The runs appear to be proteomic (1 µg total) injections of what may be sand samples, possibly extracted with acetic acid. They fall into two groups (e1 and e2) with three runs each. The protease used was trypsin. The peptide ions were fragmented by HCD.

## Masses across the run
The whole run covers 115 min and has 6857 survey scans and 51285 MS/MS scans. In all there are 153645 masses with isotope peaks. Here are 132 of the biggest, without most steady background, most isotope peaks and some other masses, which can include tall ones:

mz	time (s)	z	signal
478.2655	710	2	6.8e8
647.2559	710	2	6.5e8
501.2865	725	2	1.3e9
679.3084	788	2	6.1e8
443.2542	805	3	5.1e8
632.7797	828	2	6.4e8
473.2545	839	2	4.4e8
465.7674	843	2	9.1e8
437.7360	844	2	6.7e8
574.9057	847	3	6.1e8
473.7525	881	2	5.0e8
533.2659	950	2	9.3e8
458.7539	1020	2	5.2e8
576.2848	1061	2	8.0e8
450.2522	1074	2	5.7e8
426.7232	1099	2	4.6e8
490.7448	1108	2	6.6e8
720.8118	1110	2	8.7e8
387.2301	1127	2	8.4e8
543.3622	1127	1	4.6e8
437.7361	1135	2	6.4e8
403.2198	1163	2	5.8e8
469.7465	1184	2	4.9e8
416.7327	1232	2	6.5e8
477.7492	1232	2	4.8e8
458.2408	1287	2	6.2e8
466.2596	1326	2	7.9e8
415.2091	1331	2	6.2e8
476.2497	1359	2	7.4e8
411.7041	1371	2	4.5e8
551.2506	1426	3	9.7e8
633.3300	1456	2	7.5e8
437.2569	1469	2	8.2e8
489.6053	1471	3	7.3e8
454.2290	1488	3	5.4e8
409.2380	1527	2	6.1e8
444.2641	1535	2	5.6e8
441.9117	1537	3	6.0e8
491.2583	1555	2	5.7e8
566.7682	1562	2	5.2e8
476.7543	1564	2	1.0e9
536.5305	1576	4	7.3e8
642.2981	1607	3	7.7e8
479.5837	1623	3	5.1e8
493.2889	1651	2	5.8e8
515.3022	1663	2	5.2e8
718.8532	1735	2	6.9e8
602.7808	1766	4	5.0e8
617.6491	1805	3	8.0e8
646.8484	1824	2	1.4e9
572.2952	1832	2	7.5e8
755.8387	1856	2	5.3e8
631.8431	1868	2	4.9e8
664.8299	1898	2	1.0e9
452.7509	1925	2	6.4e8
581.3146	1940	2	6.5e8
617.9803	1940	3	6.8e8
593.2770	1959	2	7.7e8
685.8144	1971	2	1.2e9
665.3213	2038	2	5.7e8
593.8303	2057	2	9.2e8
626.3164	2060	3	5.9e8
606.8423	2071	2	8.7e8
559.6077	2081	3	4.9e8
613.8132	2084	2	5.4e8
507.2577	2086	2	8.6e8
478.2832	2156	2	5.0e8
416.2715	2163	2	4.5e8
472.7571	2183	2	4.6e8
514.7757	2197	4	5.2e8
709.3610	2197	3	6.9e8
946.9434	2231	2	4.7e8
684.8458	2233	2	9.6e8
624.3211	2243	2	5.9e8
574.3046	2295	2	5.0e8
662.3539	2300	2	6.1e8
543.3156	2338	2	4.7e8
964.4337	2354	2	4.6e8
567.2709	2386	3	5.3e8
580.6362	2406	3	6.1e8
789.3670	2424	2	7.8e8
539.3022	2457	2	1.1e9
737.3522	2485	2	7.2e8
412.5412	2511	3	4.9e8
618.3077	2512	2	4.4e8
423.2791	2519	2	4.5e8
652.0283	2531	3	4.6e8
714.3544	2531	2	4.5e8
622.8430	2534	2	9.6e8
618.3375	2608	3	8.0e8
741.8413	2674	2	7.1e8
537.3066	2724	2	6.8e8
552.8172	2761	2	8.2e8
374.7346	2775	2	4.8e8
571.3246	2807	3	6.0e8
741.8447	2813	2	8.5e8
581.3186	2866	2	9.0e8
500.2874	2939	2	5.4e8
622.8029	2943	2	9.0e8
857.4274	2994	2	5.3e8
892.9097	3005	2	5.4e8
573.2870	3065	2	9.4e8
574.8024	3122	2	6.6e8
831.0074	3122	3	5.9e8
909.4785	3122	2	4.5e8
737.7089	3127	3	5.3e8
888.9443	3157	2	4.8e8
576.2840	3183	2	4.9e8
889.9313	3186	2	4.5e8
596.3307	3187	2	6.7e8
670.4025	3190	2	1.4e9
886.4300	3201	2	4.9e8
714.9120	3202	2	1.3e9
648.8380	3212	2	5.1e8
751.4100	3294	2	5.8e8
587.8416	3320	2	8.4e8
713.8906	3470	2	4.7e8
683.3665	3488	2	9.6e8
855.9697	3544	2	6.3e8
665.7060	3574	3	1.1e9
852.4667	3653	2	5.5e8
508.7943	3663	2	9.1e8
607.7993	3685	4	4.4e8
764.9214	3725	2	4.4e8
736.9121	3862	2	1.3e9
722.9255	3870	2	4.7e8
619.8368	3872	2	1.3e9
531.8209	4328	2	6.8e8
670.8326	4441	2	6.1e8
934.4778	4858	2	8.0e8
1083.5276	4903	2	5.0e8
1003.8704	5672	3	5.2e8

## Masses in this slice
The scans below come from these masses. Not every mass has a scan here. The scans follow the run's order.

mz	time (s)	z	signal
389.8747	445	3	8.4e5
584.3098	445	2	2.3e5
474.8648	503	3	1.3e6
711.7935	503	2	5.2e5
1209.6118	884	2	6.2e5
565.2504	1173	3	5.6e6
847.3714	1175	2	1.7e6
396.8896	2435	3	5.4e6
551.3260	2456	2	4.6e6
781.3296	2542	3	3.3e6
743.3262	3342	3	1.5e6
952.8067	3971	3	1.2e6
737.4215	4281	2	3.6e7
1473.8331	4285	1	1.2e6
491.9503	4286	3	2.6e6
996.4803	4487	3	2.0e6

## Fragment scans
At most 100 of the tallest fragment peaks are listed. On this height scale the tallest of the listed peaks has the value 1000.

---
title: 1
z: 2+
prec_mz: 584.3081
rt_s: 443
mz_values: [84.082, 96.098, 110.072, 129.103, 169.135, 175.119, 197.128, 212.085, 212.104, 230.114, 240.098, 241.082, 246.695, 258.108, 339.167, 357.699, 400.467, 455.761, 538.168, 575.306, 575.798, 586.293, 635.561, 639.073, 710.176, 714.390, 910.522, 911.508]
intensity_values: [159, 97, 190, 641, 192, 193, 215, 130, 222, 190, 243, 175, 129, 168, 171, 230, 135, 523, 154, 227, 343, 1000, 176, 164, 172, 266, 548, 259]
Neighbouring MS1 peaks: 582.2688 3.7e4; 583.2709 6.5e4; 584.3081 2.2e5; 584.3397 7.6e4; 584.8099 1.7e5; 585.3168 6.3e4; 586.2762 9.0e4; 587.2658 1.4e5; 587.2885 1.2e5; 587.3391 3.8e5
Likeliest peptide: QEPVKPEQGR (90%)
Peak assignments:
175.12: y1 +R
586.29: y5
714.39: y6 +K
357.70: y6++
455.76: y8++ +PV
258.11: b2 +QE
240.10: b2-H2O
241.08: b2-NH3
230.11: a2
575.31: p-H2O++
575.80: p-NH3++
169.14: PV-CO internal
197.13: PV internal
84.08: imm(K-NH3)

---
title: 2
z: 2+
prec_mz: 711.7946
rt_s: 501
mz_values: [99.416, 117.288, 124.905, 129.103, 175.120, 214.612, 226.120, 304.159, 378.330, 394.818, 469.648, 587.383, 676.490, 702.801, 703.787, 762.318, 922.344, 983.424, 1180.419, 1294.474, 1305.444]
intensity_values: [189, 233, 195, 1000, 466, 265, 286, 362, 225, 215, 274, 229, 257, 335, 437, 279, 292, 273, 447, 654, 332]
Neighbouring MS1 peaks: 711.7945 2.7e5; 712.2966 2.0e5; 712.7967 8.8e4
Likeliest peptide: KNEEC(cam)EAEEER (99%)
Peak assignments:
175.12: y1 +R
304.16: y2 +E
762.32: y6
922.34: y7 +C(cam)
1180.42: y9 +EE
1294.47: y10 +N
226.12: b2-NH3

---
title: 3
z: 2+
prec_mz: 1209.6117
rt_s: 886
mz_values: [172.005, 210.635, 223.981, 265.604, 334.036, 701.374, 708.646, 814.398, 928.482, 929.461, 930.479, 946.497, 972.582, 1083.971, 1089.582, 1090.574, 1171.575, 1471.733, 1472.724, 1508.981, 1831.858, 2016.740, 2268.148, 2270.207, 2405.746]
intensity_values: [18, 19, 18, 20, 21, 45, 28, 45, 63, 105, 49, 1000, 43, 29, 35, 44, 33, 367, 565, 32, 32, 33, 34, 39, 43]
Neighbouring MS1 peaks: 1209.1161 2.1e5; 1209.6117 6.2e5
Likeliest peptide: unassigned

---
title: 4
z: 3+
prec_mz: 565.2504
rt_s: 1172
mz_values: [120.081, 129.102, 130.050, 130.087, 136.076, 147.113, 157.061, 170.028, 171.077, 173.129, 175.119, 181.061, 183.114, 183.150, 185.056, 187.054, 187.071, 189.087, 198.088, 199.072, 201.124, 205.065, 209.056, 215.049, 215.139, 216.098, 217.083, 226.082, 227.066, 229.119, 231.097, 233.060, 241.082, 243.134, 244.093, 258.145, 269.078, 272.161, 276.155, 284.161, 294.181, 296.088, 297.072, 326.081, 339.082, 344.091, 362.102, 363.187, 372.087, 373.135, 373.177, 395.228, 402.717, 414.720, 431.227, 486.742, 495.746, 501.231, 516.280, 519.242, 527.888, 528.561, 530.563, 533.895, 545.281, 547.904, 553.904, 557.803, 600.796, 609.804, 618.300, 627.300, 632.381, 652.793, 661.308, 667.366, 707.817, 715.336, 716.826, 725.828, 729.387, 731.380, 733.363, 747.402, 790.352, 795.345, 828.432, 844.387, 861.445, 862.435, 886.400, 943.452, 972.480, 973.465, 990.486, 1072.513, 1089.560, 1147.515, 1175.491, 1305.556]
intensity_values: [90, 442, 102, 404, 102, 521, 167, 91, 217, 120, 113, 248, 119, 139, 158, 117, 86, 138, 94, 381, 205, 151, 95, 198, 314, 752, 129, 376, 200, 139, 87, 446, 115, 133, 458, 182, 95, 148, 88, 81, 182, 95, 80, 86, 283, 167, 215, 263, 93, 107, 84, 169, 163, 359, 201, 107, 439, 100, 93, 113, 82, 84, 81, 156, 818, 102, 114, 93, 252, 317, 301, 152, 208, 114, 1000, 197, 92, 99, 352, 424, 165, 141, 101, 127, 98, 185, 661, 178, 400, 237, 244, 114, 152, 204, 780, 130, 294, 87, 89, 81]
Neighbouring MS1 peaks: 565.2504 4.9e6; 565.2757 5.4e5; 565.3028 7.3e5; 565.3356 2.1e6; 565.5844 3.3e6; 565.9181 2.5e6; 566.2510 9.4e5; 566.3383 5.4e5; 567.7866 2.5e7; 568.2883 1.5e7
Likeliest peptide: NEECEVENDRISEK (99%)
Peak assignments:
147.11: y1 +K
276.16: y2 +E
363.19: y3 +S
632.38: y5 +RI
747.40: y6 +D
861.45: y7 +N
431.23: y7++
990.49: y8 +E
495.75: y8++
1089.56: y9 +V
545.28: y9++
609.80: y10++ +E
661.31: y11++ +C
725.83: y12++ +E
790.35: y13++ +E
244.09: b2 +NE
373.14: b3 +E
129.10: y1-H2O
130.09: y1-NH3
258.15: y2-H2O
729.39: y6-H2O
972.48: y8-H2O
973.47: y8-NH3
486.74: y8-H2O++
1072.51: y9-NH3
600.80: y10-H2O++
652.79: y11-NH3++
716.83: y12-H2O++
226.08: b2-H2O
227.07: b2-NH3
216.10: a2
173.13: IS-CO internal
183.11: IS-H2O internal
189.09: SE-CO internal
199.07: SE-H2O internal
201.12: IS internal
205.07: EC-CO internal
215.05: EC-H2O internal
217.08: SE internal
229.12: EV internal
233.06: EC internal
344.09: EEC-H2O internal
362.10: EEC internal

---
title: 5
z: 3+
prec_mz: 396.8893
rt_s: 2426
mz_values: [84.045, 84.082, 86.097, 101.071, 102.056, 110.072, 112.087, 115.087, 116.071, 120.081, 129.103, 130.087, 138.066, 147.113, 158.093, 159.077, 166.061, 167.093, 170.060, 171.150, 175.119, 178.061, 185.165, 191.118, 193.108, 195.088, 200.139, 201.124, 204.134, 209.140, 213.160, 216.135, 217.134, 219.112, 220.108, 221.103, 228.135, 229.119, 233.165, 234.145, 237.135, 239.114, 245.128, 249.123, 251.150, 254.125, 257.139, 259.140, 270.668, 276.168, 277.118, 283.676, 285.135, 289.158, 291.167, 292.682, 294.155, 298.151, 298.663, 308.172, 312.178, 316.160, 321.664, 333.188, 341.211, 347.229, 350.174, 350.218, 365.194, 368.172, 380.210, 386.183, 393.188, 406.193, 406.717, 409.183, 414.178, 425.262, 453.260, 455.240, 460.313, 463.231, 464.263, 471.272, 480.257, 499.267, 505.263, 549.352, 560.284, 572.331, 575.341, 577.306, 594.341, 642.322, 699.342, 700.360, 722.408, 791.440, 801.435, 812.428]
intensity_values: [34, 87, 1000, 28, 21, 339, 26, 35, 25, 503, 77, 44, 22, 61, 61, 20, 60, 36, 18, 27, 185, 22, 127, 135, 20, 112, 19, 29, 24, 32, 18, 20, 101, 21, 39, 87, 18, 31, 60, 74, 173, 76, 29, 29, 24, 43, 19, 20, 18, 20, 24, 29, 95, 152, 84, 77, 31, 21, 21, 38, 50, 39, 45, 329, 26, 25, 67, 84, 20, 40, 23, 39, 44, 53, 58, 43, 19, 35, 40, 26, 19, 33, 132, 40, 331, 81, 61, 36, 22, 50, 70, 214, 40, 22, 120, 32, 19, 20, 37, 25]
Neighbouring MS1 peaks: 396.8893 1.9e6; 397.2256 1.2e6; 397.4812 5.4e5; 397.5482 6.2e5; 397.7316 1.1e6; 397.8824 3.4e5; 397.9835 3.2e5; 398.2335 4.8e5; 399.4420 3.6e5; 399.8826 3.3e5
Likeliest peptide: LFHTIPFGTR (99%)
Peak assignments:
175.12: y1 +R
276.17: y2 +T
333.19: y3 +G
480.26: y4 +F
577.31: y5 +P
289.16: y5++
791.44: y7 +TI
499.27: b4
158.09: y1-NH3
259.14: y2-NH3
316.16: y3-NH3
463.23: y4-NH3
560.28: y5-NH3
380.21: b3-H2O
594.34: b5-H2O
233.17: a2
471.27: a4
159.08: GT internal
217.13: PF-CO internal
221.10: HT-H2O internal
239.11: HT internal
245.13: PF internal
257.14: FH-CO internal
285.14: FH internal
368.17: FHT-H2O internal
386.18: FHT internal
86.10: imm(L/I)
110.07: imm(H)
112.09: imm(R-NH3)
120.08: imm(F)

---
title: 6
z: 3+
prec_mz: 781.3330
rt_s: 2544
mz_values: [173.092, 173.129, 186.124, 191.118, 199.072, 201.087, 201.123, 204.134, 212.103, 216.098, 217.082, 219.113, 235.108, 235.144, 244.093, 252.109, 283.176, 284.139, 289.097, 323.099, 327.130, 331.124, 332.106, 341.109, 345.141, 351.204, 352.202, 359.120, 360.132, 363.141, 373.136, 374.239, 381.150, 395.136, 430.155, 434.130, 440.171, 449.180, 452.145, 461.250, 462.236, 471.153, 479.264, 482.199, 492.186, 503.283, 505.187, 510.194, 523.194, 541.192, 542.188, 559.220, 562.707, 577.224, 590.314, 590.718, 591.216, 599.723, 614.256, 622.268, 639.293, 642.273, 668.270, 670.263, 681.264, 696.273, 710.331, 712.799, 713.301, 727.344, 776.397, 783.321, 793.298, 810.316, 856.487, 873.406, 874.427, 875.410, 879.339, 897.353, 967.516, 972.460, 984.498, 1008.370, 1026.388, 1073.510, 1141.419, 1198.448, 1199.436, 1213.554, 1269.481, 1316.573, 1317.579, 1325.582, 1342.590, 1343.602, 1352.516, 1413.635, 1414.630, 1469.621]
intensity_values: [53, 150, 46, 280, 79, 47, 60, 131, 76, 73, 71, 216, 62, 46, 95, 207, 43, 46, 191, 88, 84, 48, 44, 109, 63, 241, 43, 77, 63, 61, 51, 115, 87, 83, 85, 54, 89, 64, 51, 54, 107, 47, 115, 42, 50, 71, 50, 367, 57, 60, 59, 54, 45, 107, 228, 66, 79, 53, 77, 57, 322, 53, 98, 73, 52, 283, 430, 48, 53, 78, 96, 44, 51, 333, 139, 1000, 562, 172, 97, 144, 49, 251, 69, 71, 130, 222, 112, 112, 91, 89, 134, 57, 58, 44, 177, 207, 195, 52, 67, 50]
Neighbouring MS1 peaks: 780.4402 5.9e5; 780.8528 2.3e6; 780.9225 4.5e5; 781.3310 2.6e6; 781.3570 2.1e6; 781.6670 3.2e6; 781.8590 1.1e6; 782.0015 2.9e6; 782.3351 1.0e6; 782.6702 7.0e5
Likeliest peptide: HNEEWNSEDGATVYAC(cam)QFGK (99%)
Peak assignments:
204.13: y2 +GK
351.20: y3 +F
479.26: y4 +Q
639.29: y5 +C(cam)
710.33: y6 +A
873.41: y7 +Y
972.46: y8 +V
1073.51: y9 +T
252.11: b2 +HN
381.15: b3 +E
510.19: b4 +E
696.27: b5 +W
810.32: b6 +N
897.35: b7 +S
449.18: b7++
1026.39: b8 +E
1141.42: b9 +D
1198.45: b10 +G
599.72: b10++
1269.48: b11 +A
186.12: y2-H2O
461.25: y4-H2O
462.24: y4-NH3
622.27: y5-NH3
363.14: b3-H2O
492.19: b4-H2O
793.30: b6-NH3
879.34: b7-H2O
440.17: b7-H2O++
1008.37: b8-H2O
505.19: b8-NH3++
562.71: b9-NH3++
590.72: b10-H2O++
591.22: b10-NH3++
1352.52: b12-H2O
482.20: a4
173.09: AT internal
173.13: TV-CO internal
199.07: SE-H2O internal
201.12: TV internal
216.10: NE-CO internal
217.08: SE internal
235.11: YA internal
244.09: NE internal
289.10: C(cam)Q internal
331.12: NSE internal
345.14: DGAT internal
360.13: AC(cam)Q internal
373.14: NEE internal
395.14: YAC(cam) internal
523.19: YAC(cam)Q internal

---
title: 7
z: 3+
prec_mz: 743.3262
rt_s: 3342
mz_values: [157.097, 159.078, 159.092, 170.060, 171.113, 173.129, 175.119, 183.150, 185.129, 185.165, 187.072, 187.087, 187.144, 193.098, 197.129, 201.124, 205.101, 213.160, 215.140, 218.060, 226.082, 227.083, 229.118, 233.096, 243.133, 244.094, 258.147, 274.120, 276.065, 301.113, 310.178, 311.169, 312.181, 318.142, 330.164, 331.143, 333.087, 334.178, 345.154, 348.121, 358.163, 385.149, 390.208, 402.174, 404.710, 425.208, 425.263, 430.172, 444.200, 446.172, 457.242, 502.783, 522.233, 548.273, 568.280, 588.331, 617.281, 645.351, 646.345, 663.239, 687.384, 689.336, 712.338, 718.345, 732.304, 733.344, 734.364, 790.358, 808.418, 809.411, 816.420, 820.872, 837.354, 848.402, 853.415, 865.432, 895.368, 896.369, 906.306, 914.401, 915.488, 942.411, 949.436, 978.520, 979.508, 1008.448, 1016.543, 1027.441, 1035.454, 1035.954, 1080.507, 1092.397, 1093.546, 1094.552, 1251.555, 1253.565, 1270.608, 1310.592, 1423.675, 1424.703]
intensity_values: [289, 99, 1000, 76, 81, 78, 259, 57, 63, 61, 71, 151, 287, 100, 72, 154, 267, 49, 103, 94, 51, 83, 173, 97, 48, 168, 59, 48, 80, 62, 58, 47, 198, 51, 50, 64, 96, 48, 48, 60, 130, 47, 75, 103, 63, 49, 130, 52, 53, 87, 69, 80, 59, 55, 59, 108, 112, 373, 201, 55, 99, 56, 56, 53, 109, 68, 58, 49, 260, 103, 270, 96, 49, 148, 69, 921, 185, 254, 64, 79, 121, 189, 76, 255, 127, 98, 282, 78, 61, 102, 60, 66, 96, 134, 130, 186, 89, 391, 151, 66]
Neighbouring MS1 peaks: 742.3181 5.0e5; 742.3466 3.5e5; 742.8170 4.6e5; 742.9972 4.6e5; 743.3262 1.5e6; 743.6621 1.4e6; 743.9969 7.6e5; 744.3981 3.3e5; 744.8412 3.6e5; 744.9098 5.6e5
Likeliest peptide: SAWGGEGC(cam)LGC(cam)DIGYGYLHR (99%)
Peak assignments:
175.12: y1 +R
312.18: y2 +H
425.26: y3 +L
588.33: y4 +Y
645.35: y5 +G
808.42: y6 +Y
404.71: y6++
865.43: y7 +G
978.52: y8 +I
1093.55: y9 +D
1253.57: y10 +C(cam)
1310.59: y11 +G
1423.68: y12 +L
712.34: y12++
820.87: y14++ +GC(cam)
942.41: y17++ +GGE
1035.45: y18++ +W
159.08: b2 +SA
345.15: b3 +W
402.17: b4 +G
1027.44: b19++
848.40: y7-NH3
171.11: LG internal
187.07: GE internal
201.12: DI-CO internal
218.06: GC(cam) internal
226.08: GGE-H2O internal
229.12: DI internal
244.09: GGE internal
276.07: C(cam)D internal
301.11: GGEG internal
331.14: GC(cam)L internal
333.09: GC(cam)D internal
334.18: IGY internal
430.17: WGGE internal
446.17: LGC(cam)D internal
159.09: imm(W)
1035.95: y18++ iso1

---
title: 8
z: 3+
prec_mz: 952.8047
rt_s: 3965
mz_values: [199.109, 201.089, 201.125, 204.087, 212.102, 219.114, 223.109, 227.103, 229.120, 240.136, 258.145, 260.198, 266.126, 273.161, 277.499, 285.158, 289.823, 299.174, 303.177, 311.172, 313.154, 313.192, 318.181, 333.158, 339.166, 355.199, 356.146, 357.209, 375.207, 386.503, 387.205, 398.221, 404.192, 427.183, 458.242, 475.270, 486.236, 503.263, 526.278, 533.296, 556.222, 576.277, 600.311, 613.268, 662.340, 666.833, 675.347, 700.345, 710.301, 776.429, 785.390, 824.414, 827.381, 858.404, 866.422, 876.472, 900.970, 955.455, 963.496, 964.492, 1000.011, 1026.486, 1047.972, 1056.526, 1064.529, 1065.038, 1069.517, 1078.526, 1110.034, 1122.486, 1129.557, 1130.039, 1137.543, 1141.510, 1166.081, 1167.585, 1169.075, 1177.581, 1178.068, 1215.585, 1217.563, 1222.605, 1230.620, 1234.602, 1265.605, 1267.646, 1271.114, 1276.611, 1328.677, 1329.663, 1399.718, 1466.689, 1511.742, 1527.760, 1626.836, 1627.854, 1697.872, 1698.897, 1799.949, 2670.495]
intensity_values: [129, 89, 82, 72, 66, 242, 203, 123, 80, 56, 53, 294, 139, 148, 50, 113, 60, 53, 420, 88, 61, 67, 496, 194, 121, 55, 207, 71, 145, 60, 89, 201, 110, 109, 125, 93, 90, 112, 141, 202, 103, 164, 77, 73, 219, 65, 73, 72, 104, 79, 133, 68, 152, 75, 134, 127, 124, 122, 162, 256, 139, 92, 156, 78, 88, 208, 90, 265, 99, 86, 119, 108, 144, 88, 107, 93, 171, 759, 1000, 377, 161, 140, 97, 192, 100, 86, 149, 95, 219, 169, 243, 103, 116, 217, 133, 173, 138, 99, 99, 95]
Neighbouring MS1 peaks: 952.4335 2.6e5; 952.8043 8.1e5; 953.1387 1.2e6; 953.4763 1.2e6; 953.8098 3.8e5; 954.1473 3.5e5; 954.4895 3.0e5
Likeliest peptide: VAFANPEEAETAVQALHDSTIEGTDLK (99%)
Peak assignments:
260.20: y2 +LK
533.30: y5 +GTD
662.34: y6 +E
876.47: y8 +TI
963.50: y9 +S
1078.53: y10 +D
1215.59: y11 +H
1328.68: y12 +L
1399.72: y13 +A
700.35: y13++
1527.76: y14 +Q
1626.84: y15 +V
1697.87: y16 +A
964.49: y18++ +ET
1000.01: y19++ +A
1064.53: y20++ +E
1177.58: y22++ +PE
1234.60: y23++ +N
318.18: b3 +VAF
503.26: b5 +AN
600.31: b6 +P
858.40: b8 +EE
357.21: y3-H2O
258.15: y5-H2O++
1169.08: y22-NH3++
486.24: b5-NH3
1141.51: b11-H2O
475.27: a5
299.17: AVQ internal
333.16: FAN internal
356.15: PEE internal
404.19: AFAN internal
427.18: PEEA internal
1065.04: y20++ iso1

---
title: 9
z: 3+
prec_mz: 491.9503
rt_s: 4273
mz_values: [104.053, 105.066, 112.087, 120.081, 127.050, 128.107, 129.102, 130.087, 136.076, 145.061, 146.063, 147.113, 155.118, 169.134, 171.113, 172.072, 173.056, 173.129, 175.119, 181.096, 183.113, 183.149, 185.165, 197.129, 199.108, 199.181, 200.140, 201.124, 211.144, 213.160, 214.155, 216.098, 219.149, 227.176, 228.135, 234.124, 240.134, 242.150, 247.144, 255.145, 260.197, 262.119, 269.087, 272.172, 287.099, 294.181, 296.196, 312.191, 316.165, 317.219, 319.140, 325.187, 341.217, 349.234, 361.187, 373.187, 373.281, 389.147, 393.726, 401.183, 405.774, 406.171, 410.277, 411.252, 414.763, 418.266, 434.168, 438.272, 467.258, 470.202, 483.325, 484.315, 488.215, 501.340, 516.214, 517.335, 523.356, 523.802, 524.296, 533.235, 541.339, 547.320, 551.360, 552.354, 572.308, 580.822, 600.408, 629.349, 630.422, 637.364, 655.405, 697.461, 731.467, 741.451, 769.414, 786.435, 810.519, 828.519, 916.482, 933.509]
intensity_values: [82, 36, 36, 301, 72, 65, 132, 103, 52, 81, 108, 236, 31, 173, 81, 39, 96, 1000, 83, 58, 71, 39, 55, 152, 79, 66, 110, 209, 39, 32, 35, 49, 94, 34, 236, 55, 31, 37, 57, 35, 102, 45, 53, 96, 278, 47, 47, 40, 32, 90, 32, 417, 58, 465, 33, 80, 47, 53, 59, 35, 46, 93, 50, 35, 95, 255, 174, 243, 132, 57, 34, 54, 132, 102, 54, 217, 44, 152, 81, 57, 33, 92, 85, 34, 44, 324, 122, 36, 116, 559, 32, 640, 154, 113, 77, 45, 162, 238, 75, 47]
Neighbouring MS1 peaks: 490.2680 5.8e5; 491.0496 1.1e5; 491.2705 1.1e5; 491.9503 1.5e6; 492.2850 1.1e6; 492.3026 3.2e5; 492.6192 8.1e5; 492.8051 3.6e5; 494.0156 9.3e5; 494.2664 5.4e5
Likeliest peptide: DGNFVLPTIVTGLK (99%)
Peak assignments:
147.11: y1 +K
260.20: y2 +L
317.22: y3 +G
418.27: y4 +T
517.34: y5 +V
630.42: y6 +I
731.47: y7 +T
828.52: y8 +P
414.76: y8++
173.06: b2 +DG
287.10: b3 +N
434.17: b4 +F
533.24: b5 +V
129.10: y1-H2O
130.09: y1-NH3
201.12: y4-NH3++
269.09: b3-H2O
516.21: b5-NH3
145.06: a2
406.17: a4
294.18: LPT-H2O internal
312.19: LPT internal
319.14: GNF internal
361.19: NFV internal
120.08: imm(F)

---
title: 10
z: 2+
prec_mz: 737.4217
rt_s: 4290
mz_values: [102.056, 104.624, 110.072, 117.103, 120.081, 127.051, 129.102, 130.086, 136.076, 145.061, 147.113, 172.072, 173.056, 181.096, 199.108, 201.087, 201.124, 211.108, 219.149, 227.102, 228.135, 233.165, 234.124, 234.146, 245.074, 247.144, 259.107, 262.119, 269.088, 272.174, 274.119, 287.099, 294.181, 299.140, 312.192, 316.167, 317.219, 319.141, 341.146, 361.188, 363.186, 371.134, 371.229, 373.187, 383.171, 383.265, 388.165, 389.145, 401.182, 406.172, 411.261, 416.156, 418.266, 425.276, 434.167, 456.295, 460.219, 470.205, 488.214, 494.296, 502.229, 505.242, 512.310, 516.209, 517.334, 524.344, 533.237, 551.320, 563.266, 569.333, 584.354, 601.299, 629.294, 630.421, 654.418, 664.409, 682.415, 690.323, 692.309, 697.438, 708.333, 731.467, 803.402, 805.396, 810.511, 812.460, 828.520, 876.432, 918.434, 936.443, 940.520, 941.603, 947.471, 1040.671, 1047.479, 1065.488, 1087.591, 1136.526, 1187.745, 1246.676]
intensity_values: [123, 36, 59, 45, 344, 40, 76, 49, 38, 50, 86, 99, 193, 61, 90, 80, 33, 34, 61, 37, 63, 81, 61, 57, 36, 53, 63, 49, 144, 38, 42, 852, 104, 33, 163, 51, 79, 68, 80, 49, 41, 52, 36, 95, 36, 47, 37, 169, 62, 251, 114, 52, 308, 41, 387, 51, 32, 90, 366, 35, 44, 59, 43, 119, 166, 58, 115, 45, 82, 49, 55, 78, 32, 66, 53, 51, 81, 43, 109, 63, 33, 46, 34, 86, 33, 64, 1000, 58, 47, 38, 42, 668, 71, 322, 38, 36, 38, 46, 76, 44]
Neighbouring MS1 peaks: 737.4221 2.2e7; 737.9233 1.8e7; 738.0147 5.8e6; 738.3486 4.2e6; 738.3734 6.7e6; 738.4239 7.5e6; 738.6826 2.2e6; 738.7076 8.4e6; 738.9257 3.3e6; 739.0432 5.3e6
Same neutral mass as scan 9, in a different charge state and at about the same time. Recurring here: that scan's b5, y1, y3, y4, y5, y6, y7 and y8.
Likeliest peptide: DGNFVLPTIVTGLK (99%)
Peak assignments:
147.11: y1 +K
317.22: y3 +GL
418.27: y4 +T
517.33: y5 +V
630.42: y6 +I
731.47: y7 +T
828.52: y8 +P
941.60: y9 +L
1040.67: y10 +V
1187.75: y11 +F
173.06: b2 +DG
287.10: b3 +N
434.17: b4 +F
533.24: b5 +V
129.10: y1-H2O
130.09: y1-NH3
810.51: y8-H2O
269.09: b3-H2O
416.16: b4-H2O
516.21: b5-NH3
629.29: b6-NH3
145.06: a2
259.11: a3
406.17: a4
505.24: a5
172.07: GN internal
181.10: PT-H2O internal
199.11: PT internal
201.12: VT internal
219.15: FV-CO internal
234.12: NF-CO internal
247.14: FV internal
262.12: NF internal
294.18: LPT-H2O internal
312.19: LPT internal
319.14: GNF internal
361.19: NFV internal
371.23: IVTG internal
411.26: VLPT internal
425.28: LPTI internal
512.31: PTIVT internal
569.33: PTIVTG internal
120.08: imm(F)
Likely interfering peptide: EELQHALDEAEAALEAEESK (3+), giving y2 234.15, y3 363.19, y5 563.27, y6 692.31, b6 708.33, y7 805.40, y8 876.43, b8 936.44, y9 947.47, b9 1065.49, b10 1136.53

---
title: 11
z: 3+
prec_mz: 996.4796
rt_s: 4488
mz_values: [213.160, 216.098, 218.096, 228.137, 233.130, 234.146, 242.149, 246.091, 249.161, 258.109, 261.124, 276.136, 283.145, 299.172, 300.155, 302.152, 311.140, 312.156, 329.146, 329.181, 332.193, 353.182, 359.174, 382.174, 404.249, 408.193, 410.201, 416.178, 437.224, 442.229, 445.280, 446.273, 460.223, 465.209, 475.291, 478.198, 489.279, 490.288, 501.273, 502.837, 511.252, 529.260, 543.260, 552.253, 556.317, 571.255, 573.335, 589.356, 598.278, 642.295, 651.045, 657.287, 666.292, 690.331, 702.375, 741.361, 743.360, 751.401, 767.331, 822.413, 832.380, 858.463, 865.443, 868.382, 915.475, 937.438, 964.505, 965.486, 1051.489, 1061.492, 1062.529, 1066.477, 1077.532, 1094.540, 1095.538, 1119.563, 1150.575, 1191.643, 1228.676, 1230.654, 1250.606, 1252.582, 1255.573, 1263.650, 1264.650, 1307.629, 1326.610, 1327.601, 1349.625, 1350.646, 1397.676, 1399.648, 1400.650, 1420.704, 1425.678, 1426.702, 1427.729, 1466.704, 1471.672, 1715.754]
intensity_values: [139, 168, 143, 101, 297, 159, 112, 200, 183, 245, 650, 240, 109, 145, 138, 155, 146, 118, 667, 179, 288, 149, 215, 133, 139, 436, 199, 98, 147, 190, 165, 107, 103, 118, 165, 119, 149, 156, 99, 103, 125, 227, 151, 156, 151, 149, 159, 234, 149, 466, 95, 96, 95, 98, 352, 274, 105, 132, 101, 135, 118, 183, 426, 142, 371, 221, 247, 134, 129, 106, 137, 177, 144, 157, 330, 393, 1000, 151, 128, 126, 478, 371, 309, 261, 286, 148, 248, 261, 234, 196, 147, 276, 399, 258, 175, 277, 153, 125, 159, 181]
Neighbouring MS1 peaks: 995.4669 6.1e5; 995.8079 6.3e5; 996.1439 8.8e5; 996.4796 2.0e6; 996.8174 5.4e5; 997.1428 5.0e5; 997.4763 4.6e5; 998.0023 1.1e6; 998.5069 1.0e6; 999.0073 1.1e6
Likeliest peptide: AEQISPGFYSTNTYYIGEVYEQLGQK selected as M+2 (75%); else AEQISPGFYSTN(deam)TYYIGEVYEQLGQK selected as M+1 (15%)
Peak assignments, assuming the first:
332.19: y3 +GQK
445.28: y4 +L
573.34: y5 +Q
702.38: y6 +E
865.44: y7 +Y
964.51: y8 +V
1150.58: y10 +GE
1263.65: y11 +I
1426.70: y12 +Y
329.15: b3 +AEQ
442.23: b4 +I
529.26: b5 +S
556.32: y5-NH3
311.14: b3-H2O
511.25: b5-H2O
299.17: QLG internal
300.16: IGE internal
302.15: PGF internal
329.18: QIS internal
465.21: PGFY internal
1264.65: y11 iso1

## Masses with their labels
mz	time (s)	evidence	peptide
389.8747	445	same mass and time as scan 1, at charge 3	QEPVKPEQGR
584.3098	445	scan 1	QEPVKPEQGR
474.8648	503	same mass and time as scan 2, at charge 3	KNEEC(cam)EAEEER
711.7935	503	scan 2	KNEEC(cam)EAEEER
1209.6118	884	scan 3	unknown
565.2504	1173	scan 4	NEECEVENDRISEK
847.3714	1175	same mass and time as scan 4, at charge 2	NEECEVENDRISEK
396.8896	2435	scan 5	LFHTIPFGTR
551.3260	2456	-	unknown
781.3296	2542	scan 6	HNEEWNSEDGATVYAC(cam)QFGK
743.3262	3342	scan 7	SAWGGEGC(cam)LGC(cam)DIGYGYLHR
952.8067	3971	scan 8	VAFANPEEAETAVQALHDSTIEGTDLK
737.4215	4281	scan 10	DGNFVLPTIVTGLK
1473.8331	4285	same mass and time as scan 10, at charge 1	DGNFVLPTIVTGLK
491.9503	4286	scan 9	DGNFVLPTIVTGLK
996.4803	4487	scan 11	AEQISPGFYSTNTYYIGEVYEQLGQK selected as M+2 (uncertain)